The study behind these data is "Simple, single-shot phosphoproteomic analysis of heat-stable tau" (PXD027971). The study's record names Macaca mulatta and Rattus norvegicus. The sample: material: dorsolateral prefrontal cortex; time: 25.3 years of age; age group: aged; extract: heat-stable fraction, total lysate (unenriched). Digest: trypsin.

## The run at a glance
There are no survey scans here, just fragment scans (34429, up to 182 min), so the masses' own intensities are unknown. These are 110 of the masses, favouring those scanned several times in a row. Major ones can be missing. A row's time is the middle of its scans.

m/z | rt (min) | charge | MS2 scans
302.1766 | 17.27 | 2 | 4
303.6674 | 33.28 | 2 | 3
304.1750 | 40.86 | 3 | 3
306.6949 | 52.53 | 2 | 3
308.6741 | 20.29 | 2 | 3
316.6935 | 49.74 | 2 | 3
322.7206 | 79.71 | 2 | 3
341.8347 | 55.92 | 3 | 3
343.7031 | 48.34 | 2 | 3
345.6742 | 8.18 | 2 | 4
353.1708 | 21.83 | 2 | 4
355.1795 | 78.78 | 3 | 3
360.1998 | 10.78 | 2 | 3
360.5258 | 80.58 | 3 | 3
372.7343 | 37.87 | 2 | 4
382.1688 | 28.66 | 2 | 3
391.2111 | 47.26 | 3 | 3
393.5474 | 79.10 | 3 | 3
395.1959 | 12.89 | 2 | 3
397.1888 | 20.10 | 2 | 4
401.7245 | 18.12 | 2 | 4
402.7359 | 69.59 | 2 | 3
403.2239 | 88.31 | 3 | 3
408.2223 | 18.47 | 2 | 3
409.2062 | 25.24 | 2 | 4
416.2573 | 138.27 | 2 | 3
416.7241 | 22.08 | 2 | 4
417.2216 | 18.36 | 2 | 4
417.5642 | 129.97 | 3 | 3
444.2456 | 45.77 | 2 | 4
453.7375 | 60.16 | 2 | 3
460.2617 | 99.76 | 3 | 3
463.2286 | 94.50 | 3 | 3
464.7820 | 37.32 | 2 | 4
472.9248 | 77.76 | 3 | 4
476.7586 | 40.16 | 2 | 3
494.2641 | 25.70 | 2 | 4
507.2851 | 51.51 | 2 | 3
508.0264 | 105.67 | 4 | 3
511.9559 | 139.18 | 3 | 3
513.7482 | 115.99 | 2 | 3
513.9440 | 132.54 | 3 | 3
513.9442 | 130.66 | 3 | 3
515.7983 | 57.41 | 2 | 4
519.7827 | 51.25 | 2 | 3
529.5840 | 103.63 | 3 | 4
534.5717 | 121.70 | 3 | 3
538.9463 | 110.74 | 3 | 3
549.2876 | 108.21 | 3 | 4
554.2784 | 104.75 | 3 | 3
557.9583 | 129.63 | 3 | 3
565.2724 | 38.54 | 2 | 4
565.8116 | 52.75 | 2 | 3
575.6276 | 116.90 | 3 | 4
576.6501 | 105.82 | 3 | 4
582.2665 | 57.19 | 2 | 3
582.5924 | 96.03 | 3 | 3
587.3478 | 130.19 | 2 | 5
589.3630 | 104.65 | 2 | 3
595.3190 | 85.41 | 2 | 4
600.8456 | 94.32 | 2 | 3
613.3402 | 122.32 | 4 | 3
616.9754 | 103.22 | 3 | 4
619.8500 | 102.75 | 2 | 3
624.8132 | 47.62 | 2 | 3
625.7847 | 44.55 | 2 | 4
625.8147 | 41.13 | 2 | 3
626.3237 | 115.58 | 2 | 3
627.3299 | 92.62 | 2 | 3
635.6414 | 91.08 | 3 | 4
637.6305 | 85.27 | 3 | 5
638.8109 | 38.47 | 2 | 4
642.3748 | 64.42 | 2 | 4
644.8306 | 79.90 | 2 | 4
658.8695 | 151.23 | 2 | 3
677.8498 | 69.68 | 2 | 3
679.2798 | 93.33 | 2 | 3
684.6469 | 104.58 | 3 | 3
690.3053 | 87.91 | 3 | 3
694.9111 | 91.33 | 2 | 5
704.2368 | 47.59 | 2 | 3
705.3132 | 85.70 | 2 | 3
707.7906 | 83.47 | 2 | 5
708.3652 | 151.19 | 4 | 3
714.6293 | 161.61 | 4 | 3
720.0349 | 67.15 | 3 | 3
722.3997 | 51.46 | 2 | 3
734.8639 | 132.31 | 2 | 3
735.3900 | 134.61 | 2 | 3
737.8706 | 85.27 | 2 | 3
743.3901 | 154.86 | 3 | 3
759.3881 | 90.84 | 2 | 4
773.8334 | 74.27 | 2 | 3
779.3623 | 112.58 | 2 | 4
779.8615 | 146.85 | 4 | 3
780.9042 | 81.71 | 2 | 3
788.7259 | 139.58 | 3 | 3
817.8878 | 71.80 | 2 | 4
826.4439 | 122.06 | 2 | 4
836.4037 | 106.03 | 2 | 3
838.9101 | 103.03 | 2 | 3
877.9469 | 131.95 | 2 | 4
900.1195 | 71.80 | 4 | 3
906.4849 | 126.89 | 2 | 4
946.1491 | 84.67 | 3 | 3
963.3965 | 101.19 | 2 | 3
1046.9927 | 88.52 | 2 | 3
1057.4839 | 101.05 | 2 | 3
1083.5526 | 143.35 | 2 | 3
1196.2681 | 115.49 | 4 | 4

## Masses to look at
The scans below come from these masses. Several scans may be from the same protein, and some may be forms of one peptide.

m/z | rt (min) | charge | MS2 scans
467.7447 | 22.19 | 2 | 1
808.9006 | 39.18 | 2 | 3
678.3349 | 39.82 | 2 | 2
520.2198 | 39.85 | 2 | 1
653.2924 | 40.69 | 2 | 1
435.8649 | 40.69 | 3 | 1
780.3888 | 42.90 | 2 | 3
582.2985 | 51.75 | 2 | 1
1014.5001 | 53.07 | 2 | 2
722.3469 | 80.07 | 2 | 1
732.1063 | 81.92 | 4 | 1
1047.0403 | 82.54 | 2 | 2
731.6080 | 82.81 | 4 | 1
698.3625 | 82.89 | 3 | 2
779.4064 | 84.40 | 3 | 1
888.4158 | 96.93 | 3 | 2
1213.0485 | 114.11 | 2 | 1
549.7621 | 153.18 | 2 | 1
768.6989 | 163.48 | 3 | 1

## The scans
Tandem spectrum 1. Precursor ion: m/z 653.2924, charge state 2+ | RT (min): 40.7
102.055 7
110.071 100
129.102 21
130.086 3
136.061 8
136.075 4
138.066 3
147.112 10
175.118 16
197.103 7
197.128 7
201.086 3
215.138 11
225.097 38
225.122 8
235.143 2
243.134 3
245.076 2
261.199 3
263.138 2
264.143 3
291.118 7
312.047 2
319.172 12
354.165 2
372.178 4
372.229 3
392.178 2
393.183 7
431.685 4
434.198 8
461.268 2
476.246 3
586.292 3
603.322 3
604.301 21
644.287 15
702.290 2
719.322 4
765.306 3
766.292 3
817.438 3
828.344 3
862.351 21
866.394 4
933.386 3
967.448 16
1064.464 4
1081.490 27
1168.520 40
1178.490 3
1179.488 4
Candidate: HSNTFDQTAER
ID confidence: firm
Protein: TSC22 domain family member 2 (EGK_12004, A0A8J8XVC1)
Fragment matches:
y1 175.118
y4 476.246
y5 604.301
y6 719.322
y7 866.394
y8 967.448
y9 1081.490
y10 1168.520
b2 225.097
b6 702.290
y5-18 586.292
y9-17 1064.464
a2 197.103
p-18^2 644.287
AE internal 201.086
immonium E 102.055
immonium H 110.071

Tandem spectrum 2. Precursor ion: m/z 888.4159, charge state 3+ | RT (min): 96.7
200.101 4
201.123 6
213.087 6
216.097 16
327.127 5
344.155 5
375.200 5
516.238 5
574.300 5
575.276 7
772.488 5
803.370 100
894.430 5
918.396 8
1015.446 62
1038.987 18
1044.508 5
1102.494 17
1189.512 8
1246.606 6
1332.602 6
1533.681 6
Candidate: TASQQAPPHIELSNSSPDPMAEAER
ID confidence: good
Protein: PALM2 and AKAP2 fusion (PALM2AKAP2, F7C0F7)
Fragment matches:
y3 375.200
y5 575.276
y7 803.370
y8 918.396
y9 1015.446
y10 1102.494
y11 1189.512
y19^2 1038.987
b5 516.238
QA internal 200.101
LS internal 201.123
PD internal 213.087
SQ internal 216.097
SQQ internal 344.155
PPHIE internal 574.300

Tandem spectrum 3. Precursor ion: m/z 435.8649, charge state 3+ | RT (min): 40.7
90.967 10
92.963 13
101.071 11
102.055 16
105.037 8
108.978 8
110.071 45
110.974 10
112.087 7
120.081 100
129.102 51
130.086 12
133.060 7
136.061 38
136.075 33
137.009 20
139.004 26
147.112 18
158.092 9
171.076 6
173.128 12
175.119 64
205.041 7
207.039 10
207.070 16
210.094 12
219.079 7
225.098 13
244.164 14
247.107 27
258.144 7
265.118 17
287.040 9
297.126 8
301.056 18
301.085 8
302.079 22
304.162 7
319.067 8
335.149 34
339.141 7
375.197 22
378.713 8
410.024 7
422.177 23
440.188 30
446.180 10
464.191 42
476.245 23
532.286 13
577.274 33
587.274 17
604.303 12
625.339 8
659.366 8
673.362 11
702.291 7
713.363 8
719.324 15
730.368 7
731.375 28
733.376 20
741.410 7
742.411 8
Same neutral mass as scan 1, at another charge and at about the same time. The peaks in common include that scan's b2, y1, y4, y5 and y6.
Candidate: HSNTFDQTAER
ID confidence: firm
Protein: TSC22 domain family member 2 (EGK_12004, A0A8J8XVC1)
Fragment matches:
y1 175.119
y2 304.162
y3 375.197
y4 476.245
y5 604.303
y6 719.324
b2 225.098
b3 339.141
b4 440.188
y1-17 158.092
y5-17 587.274
b4-18 422.177
immonium Q 101.071
immonium E 102.055
immonium H 110.071
immonium R-17 112.087
immonium F 120.081

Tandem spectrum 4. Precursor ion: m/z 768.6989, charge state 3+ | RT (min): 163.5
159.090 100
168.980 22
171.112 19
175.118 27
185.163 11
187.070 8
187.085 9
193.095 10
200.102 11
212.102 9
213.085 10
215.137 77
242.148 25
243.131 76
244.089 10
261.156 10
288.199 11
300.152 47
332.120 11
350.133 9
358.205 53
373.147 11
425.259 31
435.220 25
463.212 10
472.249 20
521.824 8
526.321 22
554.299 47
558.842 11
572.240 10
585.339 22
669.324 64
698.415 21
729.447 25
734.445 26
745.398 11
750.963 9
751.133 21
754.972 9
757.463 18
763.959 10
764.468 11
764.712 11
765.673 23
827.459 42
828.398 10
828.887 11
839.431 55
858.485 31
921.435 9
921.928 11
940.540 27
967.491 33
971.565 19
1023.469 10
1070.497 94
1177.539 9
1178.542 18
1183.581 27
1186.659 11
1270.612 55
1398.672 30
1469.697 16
Candidate: LEGYWGEAQSLCQAVDEHLR
ID confidence: firm
Protein: Protein phosphatase 1 regulatory subunit 9B (PPP1R9B, F7G993)
Fragment matches:
y1 175.118
y2 288.199
y3 425.259
y4 554.299
y5 669.324
y7 839.431
y8 967.491
y9 1070.497
y10 1183.581
y11 1270.612
y12 1398.672
y13 1469.697
y15^2 828.398
y16^2 921.435
b2 243.131
b3 300.152
b4 463.212
a2 215.137
a4 435.220
AV internal 171.112
EG internal 187.070
AQ internal 200.102
EGY-18 internal 332.120
EGY internal 350.133
WGE internal 373.147
immonium W 159.090

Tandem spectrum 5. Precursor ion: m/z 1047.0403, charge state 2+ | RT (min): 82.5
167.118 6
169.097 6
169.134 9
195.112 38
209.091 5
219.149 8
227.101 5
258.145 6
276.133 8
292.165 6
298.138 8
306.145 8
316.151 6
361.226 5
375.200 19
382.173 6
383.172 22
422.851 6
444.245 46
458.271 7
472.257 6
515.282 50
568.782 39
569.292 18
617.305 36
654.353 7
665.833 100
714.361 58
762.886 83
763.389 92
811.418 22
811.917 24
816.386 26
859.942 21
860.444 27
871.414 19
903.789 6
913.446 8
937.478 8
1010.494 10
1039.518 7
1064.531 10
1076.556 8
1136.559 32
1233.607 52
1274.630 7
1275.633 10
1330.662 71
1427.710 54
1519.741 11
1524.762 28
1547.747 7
Candidate: VFQPPPPPPPPAPSGDAPAEK
ID confidence: firm
Protein: Protein phosphatase 1 regulatory subunit 9B (PPP1R9B, F7G993)
Fragment matches:
y4 444.245
y5 515.282
y9 871.414
y11 1039.518
y12 1136.559
y12^2 568.782
y13 1233.607
y13^2 617.305
y14 1330.662
y14^2 665.833
y15 1427.710
y15^2 714.361
y16 1524.762
y16^2 762.886
y17^2 811.418
y18^2 859.942
b3 375.200
b4 472.257
y2-18 258.145
a2 219.149
PP-28 internal 167.118
PA internal 169.097
PP internal 195.112
FQ internal 276.133
PPP internal 292.165
PAE internal 298.138
y16^2 iso1 763.389
y17^2 iso1 811.917
y18^2 iso1 860.444

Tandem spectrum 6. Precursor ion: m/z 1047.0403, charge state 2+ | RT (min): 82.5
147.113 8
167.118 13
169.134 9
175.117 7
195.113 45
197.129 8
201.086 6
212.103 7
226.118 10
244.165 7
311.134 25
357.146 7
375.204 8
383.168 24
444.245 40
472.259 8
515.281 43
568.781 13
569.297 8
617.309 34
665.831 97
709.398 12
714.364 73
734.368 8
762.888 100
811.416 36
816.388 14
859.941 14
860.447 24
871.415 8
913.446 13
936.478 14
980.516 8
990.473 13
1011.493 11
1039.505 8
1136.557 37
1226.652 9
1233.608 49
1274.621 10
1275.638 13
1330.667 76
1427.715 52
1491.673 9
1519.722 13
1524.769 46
The same precursor as scan 5 and at about the same time. Shared peaks include that scan's y14, y14^2, y15, y15^2, y16, y16^2, y17^2 and y18^2.
Candidate: VFQPPPPPPPPAPSGDAPAEK
ID confidence: firm
Protein: Protein phosphatase 1 regulatory subunit 9B (PPP1R9B, F7G993)
Fragment matches:
y1 147.113
y4 444.245
y5 515.281
y9 871.415
y11 1039.505
y12 1136.557
y12^2 568.781
y13 1233.608
y13^2 617.309
y14 1330.667
y14^2 665.831
y15 1427.715
y15^2 714.364
y16 1524.769
y16^2 762.888
y17^2 811.416
y18^2 859.941
b3 375.204
b4 472.259
PP-28 internal 167.118
PP internal 195.113
AE internal 201.086
QP internal 226.118
y18^2 iso1 860.447

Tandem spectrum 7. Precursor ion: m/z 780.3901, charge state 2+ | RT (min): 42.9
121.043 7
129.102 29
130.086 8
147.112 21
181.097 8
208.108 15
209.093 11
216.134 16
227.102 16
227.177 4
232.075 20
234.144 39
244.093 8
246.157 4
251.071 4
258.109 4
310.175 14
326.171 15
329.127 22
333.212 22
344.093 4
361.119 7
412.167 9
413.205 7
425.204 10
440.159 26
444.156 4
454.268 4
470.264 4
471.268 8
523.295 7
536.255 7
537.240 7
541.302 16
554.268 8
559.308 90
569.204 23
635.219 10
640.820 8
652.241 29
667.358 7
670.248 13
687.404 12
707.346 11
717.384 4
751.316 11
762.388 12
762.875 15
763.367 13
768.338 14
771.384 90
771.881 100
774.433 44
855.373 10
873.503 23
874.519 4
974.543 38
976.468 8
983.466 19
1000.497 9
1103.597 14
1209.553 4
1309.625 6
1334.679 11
Candidate: QPCQETVSKPEVSK
ID confidence: firm
Protein: Proline rich transmembrane protein 2 (PRRT2, F6YBL7)
Fragment matches:
y1 147.112
y2 234.144
y3 333.212
y5 559.308
y6 687.404
y7 774.433
y8 873.503
y9 974.543
y10 1103.597
b3 329.127
y1-18 129.102
y1-17 130.086
y2-18 216.134
y5-18 541.302
b2-18 208.108
b2-17 209.093
b4-17 440.159
b5-17 569.204
b6-17 670.248
b7-18 768.338
b8-18 855.373
b9-18 983.466
b11-18 1209.553
p-18^2 771.384
p-17^2 771.881
PE internal 227.102
CQ internal 232.075
QE internal 258.109
PEV internal 326.171
CQE internal 361.119
PEVS internal 413.205
KPEV internal 454.268

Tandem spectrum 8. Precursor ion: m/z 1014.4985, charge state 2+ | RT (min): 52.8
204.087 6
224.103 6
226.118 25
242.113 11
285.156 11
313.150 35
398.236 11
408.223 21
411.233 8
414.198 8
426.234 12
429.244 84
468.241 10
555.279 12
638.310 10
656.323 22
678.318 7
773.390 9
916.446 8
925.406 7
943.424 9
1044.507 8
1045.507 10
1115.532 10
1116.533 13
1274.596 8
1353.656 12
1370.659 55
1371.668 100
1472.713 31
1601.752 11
Candidate: SPGALETPSAAGSQGNTAPQGK isolated at M+2
ID confidence: good
Protein: PALM2 and AKAP2 fusion (PALM2AKAP2, F7C0F7)
Fragment matches:
y4 429.244
y11 1044.507
y12 1115.532
y15 1370.659
b3 242.113
b4 313.150
b5 426.234
b6 555.279
b7 656.323
y4-18 411.233
b3-18 224.103
b5-18 408.223
b7-18 638.310
a4 285.156
a5 398.236
PQ internal 226.118
PGALE internal 468.241
y11 iso1 1045.507
y12 iso1 1116.533
y15 iso1 1371.668

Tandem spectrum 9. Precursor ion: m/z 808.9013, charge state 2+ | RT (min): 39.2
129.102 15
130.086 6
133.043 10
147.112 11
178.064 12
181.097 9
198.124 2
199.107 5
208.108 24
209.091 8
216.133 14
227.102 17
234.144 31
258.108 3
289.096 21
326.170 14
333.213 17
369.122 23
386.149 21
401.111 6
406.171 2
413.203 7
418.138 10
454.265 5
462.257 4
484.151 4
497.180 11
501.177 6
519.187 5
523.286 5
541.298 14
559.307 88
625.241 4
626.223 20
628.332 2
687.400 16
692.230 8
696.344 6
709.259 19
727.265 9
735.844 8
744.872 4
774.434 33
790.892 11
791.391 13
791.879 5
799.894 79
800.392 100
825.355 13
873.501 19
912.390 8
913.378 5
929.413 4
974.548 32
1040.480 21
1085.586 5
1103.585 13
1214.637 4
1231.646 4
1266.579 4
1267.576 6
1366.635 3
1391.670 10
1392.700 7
Relative to scan 7, the neutral mass is about 57.02 Da heavier. Recurring here: scan 7's y2, y3, y5, y6, y7, y8, y9 and y10. Shifted by that mass: scan 7's b3 to 386.149.
Candidate: QPC[Carbamidomethyl]QETVSKPEVSK
ID confidence: firm
Protein: Proline rich transmembrane protein 2 (PRRT2, F6YBL7)
Fragment matches:
y1 147.112
y2 234.144
y3 333.213
y4 462.257
y5 559.307
y6 687.400
y7 774.434
y8 873.501
y9 974.548
y10 1103.585
y11 1231.646
y12 1391.670
y12^2 696.344
y13^2 744.872
b3 386.149
b13^2 735.844
y1-18 129.102
y1-17 130.086
y2-18 216.133
y5-18 541.298
y10-18 1085.586
b2-18 208.108
b2-17 209.091
b3-17 369.122
b4-17 497.180
b5-18 625.241
b5-17 626.223
b6-17 727.265
b7-18 825.355
b8-18 912.390
b8-17 913.378
b9-18 1040.480
b11-18 1266.579
b12-17 1366.635
a2 198.124
p-18^2 799.894
p-17^2 800.392
PE-28 internal 199.107
PE internal 227.102
QE internal 258.108
C[Carbamidomethyl]Q internal 289.096
PEV internal 326.170
PEVS internal 413.203
C[Carbamidomethyl]QE internal 418.138
KPEV internal 454.265
C[Carbamidomethyl]QET internal 519.187
immonium C(cam) 133.043
b11-18 iso1 1267.576

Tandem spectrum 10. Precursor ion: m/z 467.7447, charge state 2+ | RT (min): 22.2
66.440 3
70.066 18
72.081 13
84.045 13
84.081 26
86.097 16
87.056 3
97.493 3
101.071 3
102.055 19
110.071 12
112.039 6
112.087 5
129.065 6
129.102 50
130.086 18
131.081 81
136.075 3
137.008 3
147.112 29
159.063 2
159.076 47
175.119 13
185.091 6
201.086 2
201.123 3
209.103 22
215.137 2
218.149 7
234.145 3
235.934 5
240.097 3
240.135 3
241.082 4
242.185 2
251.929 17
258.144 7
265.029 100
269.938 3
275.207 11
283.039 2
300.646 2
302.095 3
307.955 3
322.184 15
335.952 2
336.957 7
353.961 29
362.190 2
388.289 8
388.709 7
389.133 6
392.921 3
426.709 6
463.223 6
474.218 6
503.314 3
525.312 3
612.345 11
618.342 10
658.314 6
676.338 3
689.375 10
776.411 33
Candidate: SASADDIKK
ID confidence: firm
Protein: DnaJ heat shock protein family (Hsp40) member B2 (DNAJB2, A0A5F7ZVN9)
Fragment matches:
y1 147.112
y2 275.207
y3 388.289
y4 503.314
y5 618.342
y6 689.375
y7 776.411
y7^2 388.709
b2 159.076
y1-18 129.102
y1-17 130.086
a2 131.081
ADD internal 302.095
immonium K-17 84.081
immonium L/I 86.097

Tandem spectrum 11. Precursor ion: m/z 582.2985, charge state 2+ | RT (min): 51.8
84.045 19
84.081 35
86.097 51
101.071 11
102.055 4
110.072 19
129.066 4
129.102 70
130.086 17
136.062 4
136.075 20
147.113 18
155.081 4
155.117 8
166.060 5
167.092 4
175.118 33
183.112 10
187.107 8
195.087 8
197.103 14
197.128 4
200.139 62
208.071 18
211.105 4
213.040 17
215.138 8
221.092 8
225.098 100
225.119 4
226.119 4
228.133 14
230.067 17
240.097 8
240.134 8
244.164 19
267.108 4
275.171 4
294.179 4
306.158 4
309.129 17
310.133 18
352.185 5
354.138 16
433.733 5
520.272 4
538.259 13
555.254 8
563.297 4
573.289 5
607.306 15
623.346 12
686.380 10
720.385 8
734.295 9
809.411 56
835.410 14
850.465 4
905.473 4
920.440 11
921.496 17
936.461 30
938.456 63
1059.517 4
Candidate: NLTDLSSGTQK
ID confidence: firm
Protein: DNA-directed RNA polymerase II subunit GRINL1A (GRINL1A, H9G076)
Fragment matches:
y1 147.113
y2 275.171
y5 520.272
y6 607.306
y7 720.385
y8 835.410
y9 936.461
b2 228.133
y1-18 129.102
y1-17 130.086
y7-17^2 352.185
b2-17 211.105
a2 200.139
p-18^2 573.289
immonium Q-17 84.045
immonium K-17 84.081
immonium L/I 86.097
immonium Q 101.071
Further peaks fit a co-eluting peptide: SHEGETAYIR/2 at m/z 581.78, with y1 175.118, b2 225.098, b3 354.138, y5 623.346, y7 809.411, y8 938.456

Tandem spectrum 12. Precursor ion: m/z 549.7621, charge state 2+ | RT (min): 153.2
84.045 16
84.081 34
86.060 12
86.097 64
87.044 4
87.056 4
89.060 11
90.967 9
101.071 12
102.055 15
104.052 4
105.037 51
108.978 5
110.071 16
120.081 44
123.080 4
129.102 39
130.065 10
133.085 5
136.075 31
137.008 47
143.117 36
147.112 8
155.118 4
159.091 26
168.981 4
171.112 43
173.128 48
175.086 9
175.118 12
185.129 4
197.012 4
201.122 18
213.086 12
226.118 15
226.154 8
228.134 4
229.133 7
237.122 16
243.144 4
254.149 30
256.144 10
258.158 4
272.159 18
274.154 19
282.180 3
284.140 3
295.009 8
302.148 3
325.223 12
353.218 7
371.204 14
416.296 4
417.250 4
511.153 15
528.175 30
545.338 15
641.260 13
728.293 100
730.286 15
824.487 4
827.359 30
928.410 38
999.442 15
Candidate: LGTS[Phospho]DEKLR
ID confidence: tentative
Protein: Uncharacterized protein (LOC106993192, A0A5F7ZM56), if the peptide is right
Fragment matches:
y1 175.118
y3 416.296
y4 545.338
y6 827.359
y7 928.410
b2 171.112
b3 272.159
b3-18 254.149
a2 143.117
immonium E-18 84.045
immonium K-17 84.081
immonium L/I 86.097
immonium E 102.055

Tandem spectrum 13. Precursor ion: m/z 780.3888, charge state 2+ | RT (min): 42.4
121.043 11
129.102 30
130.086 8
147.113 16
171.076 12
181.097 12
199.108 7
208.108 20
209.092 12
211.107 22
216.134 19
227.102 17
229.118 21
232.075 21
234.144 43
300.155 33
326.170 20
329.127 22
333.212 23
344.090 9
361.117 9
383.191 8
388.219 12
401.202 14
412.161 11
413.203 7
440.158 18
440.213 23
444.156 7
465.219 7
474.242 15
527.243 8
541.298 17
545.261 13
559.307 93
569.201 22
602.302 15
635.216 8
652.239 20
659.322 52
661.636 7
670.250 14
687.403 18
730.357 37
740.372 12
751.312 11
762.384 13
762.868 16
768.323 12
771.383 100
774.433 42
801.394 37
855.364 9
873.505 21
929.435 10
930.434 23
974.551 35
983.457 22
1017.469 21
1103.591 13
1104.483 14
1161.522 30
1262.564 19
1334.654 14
Same precursor as scan 7. Recurring here: scan 7's y2, y3, y5, y6, y7, y8, y9 and y10.
Candidate: QPCQETVSKPEVSK
ID confidence: firm
Protein: Proline rich transmembrane protein 2 (PRRT2, F6YBL7)
Fragment matches:
y1 147.113
y2 234.144
y3 333.212
y5 559.307
y6 687.403
y7 774.433
y8 873.505
y9 974.551
y10 1103.591
y12 1334.654
b3 329.127
y1-18 129.102
y1-17 130.086
y2-18 216.134
y5-18 541.298
y12-17^2 659.322
b2-18 208.108
b2-17 209.092
b4-17 440.158
b5-17 569.201
b6-17 670.250
b8-18 855.364
b9-18 983.457
p-18^2 771.383
PE-28 internal 199.108
EV-18 internal 211.107
PE internal 227.102
EV internal 229.118
CQ internal 232.075
PEV internal 326.170
CQE internal 361.117
PEVS internal 413.203

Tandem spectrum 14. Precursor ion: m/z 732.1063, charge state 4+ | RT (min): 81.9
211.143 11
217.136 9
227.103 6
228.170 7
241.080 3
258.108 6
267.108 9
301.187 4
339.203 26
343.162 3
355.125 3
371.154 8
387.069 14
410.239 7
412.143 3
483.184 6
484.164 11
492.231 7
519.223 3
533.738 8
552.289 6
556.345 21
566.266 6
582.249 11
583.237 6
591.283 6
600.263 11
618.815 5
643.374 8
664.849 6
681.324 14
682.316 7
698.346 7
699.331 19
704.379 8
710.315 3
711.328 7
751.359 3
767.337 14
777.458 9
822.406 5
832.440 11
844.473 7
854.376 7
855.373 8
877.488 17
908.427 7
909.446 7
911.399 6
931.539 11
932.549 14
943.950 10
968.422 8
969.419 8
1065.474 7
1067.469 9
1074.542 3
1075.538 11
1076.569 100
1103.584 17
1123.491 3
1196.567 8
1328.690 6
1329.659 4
Candidate: QEN[Deamidated]GAVVPLQAGDGEEGPAPEPHSPPSKK isolated at M+2
ID confidence: good
Protein: Proline rich transmembrane protein 2 (PRRT2, F6YBL7)
Fragment matches:
y5 556.345
y6 643.374
y8 877.488
y10 1103.584
y10^2 552.289
y13 1328.690
y13^2 664.849
y16^2 822.406
y18^2 908.427
y19^2 943.950
b2 258.108
b6 600.263
b7 699.331
b2-17 241.080
b3-18 355.125
b4-18 412.143
b5-18 483.184
b5-17 484.164
b6-18 582.249
b6-17 583.237
b7-18 681.324
PLQ internal 339.203
N[Deamidated]GAV internal 343.162
PLQA internal 410.239

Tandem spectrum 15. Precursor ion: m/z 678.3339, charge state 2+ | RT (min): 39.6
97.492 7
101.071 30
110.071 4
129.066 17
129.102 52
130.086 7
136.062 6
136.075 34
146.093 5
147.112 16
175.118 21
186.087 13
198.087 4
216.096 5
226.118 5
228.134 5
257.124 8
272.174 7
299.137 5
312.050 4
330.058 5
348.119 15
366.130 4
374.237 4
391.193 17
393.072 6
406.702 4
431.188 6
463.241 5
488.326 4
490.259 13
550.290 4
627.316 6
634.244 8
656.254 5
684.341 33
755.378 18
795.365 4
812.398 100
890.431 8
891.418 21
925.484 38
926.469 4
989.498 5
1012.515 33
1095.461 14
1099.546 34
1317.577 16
Candidate: AGQSSLGAGHVSER
ID confidence: firm
Protein: PALM2 and AKAP2 fusion (PALM2AKAP2, F7C0F7)
Fragment matches:
y1 175.118
y3 391.193
y4 490.259
y5 627.316
y6 684.341
y7 755.378
y8 812.398
y8^2 406.702
y9 925.484
y9^2 463.241
y10 1012.515
y11 1099.546
b2 129.066
b3 257.124
b5 431.188
a2 101.071
GQ internal 186.087
QS-18 internal 198.087
QS internal 216.096
immonium H 110.071

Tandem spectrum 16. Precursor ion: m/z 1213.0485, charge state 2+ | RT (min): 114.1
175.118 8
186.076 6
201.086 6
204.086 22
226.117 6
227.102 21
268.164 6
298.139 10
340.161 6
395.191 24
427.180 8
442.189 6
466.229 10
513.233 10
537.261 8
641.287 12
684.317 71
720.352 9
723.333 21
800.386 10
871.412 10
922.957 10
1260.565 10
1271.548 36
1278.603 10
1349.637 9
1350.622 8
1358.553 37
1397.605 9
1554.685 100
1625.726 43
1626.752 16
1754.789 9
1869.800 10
Candidate: DALGDSLQAPVSPSSSTSSWCSSR
ID confidence: tentative
Protein: PALM2 and AKAP2 fusion (PALM2AKAP2, F7C0F7), if the peptide is right
Fragment matches:
y1 175.118
y12 1271.548
y13 1358.553
y15 1554.685
y16 1625.726
b8 800.386
b9 871.412
APV internal 268.164

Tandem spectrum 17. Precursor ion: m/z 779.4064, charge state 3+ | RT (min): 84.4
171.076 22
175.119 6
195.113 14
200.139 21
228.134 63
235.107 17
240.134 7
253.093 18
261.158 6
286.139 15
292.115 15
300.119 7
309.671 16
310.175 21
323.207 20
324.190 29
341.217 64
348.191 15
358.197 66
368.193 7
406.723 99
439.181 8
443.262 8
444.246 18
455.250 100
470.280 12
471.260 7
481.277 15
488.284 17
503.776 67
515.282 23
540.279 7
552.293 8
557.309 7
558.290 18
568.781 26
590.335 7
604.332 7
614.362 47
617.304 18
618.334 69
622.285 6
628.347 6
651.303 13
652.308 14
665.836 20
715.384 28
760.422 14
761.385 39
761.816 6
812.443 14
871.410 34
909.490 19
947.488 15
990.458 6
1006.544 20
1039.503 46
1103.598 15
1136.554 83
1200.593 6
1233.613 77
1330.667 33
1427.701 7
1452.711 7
Compared with scan 5, this peptide measures about 243.13 Da heavier. Recurring here: that scan's y11, y12, y12^2, y13, y13^2, y14, y14^2 and y15. Shifted by that mass: that scan's b3 to 618.334 (b5 here), b4 to 715.384 (b6 here).
Candidate: SRVFQPPPPPPPPAPSGDAPAEK
ID confidence: firm
Protein: Protein phosphatase 1 regulatory subunit 9B (PPP1R9B, F7G993)
Fragment matches:
y4 444.246
y5 515.282
y9 871.410
y11 1039.503
y12 1136.554
y12^2 568.781
y13 1233.613
y13^2 617.304
y14 1330.667
y14^2 665.836
y15 1427.701
b5 618.334
b5^2 309.671
b6 715.384
b6^2 358.197
b7 812.443
b7^2 406.723
b8 909.490
b8^2 455.250
b9 1006.544
b9^2 503.776
b10 1103.598
a5 590.335
PP internal 195.113
APA internal 240.134
PPPPPA internal 557.309

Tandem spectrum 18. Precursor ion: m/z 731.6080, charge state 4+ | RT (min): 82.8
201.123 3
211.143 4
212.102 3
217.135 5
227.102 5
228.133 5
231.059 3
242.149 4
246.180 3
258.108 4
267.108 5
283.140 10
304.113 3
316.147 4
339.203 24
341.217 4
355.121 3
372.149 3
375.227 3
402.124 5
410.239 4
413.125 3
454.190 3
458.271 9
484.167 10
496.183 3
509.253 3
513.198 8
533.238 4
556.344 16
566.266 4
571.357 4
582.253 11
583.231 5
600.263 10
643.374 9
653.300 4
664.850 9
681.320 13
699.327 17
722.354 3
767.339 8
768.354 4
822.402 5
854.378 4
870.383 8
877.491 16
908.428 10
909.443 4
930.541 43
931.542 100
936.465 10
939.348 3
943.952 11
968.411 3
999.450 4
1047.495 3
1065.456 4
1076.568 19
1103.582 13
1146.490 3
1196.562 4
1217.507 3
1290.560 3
Candidate: QEN[Deamidated]GAVVPLQAGDGEEGPAPEPHSPPSKK
ID confidence: good
Protein: Proline rich transmembrane protein 2 (PRRT2, F6YBL7)
Fragment matches:
y5 556.344
y6 643.374
y8 877.491
y10 1103.582
y13^2 664.850
y16^2 822.402
y18^2 908.428
y19^2 943.952
b2 258.108
b6 600.263
b7 699.327
b3-18 355.121
b5-17 484.167
b6-18 582.253
b6-17 583.231
b7-18 681.320
GAV internal 228.133
PLQ internal 339.203
QAGD internal 372.149
PLQA internal 410.239

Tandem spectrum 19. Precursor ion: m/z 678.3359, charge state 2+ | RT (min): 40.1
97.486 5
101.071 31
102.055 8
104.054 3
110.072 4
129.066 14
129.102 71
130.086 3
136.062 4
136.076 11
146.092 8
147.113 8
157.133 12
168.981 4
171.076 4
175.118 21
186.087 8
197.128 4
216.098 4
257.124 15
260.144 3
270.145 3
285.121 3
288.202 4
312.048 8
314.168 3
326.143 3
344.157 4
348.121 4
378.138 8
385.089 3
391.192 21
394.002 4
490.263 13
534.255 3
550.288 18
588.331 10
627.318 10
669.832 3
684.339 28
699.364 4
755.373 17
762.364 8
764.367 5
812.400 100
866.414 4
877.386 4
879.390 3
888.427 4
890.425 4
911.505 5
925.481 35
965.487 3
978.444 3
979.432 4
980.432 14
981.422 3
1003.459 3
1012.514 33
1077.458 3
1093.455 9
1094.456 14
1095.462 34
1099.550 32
The same precursor as scan 15. Shared peaks include scan 15's y4, y5, y6, y7, y8, y9, y10 and y11.
Candidate: AGQSSLGAGHVSER
ID confidence: firm
Protein: PALM2 and AKAP2 fusion (PALM2AKAP2, F7C0F7)
Fragment matches:
y1 175.118
y3 391.192
y4 490.263
y5 627.318
y6 684.339
y7 755.373
y8 812.400
y9 925.481
y10 1012.514
y11 1099.550
y11^2 550.288
b2 129.066
b3 257.124
b4 344.157
b10 866.414
b11 965.487
b4-18 326.143
a2 101.071
p-17^2 669.832
GQ internal 186.087
QS internal 216.098
immonium E 102.055
immonium H 110.072

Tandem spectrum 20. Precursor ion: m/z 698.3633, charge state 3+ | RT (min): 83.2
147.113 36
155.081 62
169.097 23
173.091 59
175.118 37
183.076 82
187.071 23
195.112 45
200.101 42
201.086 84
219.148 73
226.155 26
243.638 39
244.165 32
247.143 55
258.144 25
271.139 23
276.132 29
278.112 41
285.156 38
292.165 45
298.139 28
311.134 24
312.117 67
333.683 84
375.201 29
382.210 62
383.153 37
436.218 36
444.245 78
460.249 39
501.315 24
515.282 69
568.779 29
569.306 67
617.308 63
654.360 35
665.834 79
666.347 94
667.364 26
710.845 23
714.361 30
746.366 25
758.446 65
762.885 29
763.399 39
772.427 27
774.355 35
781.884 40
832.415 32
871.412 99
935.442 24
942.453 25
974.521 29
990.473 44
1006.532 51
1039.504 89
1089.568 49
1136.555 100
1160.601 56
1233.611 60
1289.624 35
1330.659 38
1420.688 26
The same neutral mass as scan 5, in a different charge state. Recurring here: scan 5's y12, y12^2, y13, y13^2, y14, y14^2, y15^2 and y16^2.
Candidate: VFQPPPPPPPPAPSGDAPAEK
ID confidence: firm
Protein: Protein phosphatase 1 regulatory subunit 9B (PPP1R9B, F7G993)
Fragment matches:
y1 147.113
y4 444.245
y5 515.282
y5^2 258.144
y8 774.355
y9 871.412
y10 942.453
y11 1039.504
y12 1136.555
y12^2 568.779
y13 1233.611
y13^2 617.308
y14 1330.659
y14^2 665.834
y15^2 714.361
y16^2 762.885
b2 247.143
b3 375.201
b5 569.306
a2 219.148
PA internal 169.097
AE-28 internal 173.091
AE-18 internal 183.076
DA internal 187.071
PP internal 195.112
AE internal 201.086
FQ internal 276.132
PPP internal 292.165
PAE internal 298.139

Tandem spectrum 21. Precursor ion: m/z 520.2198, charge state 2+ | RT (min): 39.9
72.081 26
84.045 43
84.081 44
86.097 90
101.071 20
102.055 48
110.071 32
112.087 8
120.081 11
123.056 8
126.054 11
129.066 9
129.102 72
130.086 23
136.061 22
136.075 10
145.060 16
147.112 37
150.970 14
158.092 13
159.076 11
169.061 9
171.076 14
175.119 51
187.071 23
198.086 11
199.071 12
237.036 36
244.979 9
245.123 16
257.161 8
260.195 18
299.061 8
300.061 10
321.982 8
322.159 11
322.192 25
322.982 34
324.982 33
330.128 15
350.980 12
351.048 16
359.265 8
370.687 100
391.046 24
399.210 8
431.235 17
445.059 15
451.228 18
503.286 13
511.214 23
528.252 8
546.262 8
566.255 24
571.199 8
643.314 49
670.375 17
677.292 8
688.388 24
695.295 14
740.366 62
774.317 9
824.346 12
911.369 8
Candidate: QSEEDEFR
ID confidence: firm
Protein: PALM2 and AKAP2 fusion (PALM2AKAP2, F7C0F7)
Fragment matches:
y1 175.119
y2 322.192
y3 451.228
y4 566.255
y5 695.295
y6 824.346
y7 911.369
y1-17 158.092
y5-18 677.292
b2-18 198.086
b2-17 199.071
b5-18 571.199
a1 101.071
p-18^2 511.214
immonium E-18 84.045
immonium E 102.055
immonium R-17 112.087
immonium F 120.081

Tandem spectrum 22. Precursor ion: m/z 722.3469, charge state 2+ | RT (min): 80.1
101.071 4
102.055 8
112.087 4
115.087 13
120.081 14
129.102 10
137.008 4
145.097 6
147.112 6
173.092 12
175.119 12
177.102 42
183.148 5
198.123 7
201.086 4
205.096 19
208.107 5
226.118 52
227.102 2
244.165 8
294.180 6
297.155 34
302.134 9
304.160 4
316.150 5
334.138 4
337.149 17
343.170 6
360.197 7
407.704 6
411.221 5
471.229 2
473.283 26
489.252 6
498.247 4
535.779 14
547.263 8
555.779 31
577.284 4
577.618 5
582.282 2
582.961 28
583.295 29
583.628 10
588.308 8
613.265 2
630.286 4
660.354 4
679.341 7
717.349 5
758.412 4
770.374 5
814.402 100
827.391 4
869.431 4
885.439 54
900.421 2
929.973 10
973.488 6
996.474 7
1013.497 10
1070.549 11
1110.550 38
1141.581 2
Candidate: GFEPQAPEDLGQR
ID confidence: firm
Protein: DNA-directed RNA polymerase II subunit GRINL1A (GRINL1A, H9G076)
Fragment matches:
y1 175.119
y3 360.197
y4 473.283
y5 588.308
y6 717.349
y7 814.402
y7^2 407.704
y8 885.439
y9 1013.497
y10 1110.550
y10^2 555.779
b2 205.096
b3 334.138
b6 630.286
y3-17 343.170
y9-17 996.474
y9-18^2 498.247
y10-17^2 547.263
b6-17 613.265
a2 177.102
PQ-28 internal 198.123
PQ internal 226.118
EP internal 227.102
PQA internal 297.155
immonium Q 101.071
immonium E 102.055
immonium R-17 112.087
immonium F 120.081

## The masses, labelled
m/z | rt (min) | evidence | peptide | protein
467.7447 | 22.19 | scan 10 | SASADDIKK | DNAJB2
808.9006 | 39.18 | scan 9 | QPC[Carbamidomethyl]QETVSKPEVSK | PRRT2
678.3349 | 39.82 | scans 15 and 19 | AGQSSLGAGHVSER | PALM2AKAP2
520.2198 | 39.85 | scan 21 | QSEEDEFR | PALM2AKAP2
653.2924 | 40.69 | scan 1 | HSNTFDQTAER | TSC22 domain family member 2 (A0A8J8XVC1)
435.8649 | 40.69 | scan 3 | HSNTFDQTAER | TSC22 domain family member 2 (A0A8J8XVC1)
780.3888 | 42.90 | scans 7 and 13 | QPCQETVSKPEVSK | PRRT2
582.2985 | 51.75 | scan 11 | NLTDLSSGTQK | GRINL1A
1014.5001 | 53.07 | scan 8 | SPGALETPSAAGSQGNTAPQGK isolated at M+2 | PALM2AKAP2
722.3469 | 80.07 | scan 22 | GFEPQAPEDLGQR | GRINL1A
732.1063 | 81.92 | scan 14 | QEN[Deamidated]GAVVPLQAGDGEEGPAPEPHSPPSKK isolated at M+2 | PRRT2
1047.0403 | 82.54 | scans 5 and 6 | VFQPPPPPPPPAPSGDAPAEK | PPP1R9B
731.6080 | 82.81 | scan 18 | QEN[Deamidated]GAVVPLQAGDGEEGPAPEPHSPPSKK | PRRT2
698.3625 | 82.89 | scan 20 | VFQPPPPPPPPAPSGDAPAEK | PPP1R9B
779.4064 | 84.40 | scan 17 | SRVFQPPPPPPPPAPSGDAPAEK | PPP1R9B
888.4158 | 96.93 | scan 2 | TASQQAPPHIELSNSSPDPMAEAER | PALM2AKAP2
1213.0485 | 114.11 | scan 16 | DALGDSLQAPVSPSSSTSSWCSSR (uncertain) | PALM2AKAP2, if the peptide is right
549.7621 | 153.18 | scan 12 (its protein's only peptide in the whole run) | LGTS[Phospho]DEKLR (only a guess) | Uncharacterized protein (A0A5F7ZM56), if the peptide is right (rests on one peptide)
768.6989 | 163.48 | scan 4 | LEGYWGEAQSLCQAVDEHLR | PPP1R9B

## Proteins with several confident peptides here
- Scans 2, 8, 15, 19 and 21: 4 peptides of PALM2 and AKAP2 fusion (PALM2AKAP2, F7C0F7). These scans cover residues 69-76, 240-253, 569-593 and 862-883 of its 1328 residues. Scan 16 may belong here too.
- Scans 4, 5, 6, 17 and 20: 3 peptides of Protein phosphatase 1 regulatory subunit 9B (PPP1R9B, F7G993). These scans cover residues 248-270 and 724-743 of its 818 residues.
- Scans 7, 9, 13, 14 and 18: 2 peptides of Proline rich transmembrane protein 2 (PRRT2, F6YBL7). These scans cover residues 103-116 and 179-207 of its 340 residues.
- Scans 11 and 22: 2 peptides of DNA-directed RNA polymerase II subunit GRINL1A (GRINL1A, H9G076). These scans cover residues 7-19 and 218-228 of its 369 residues.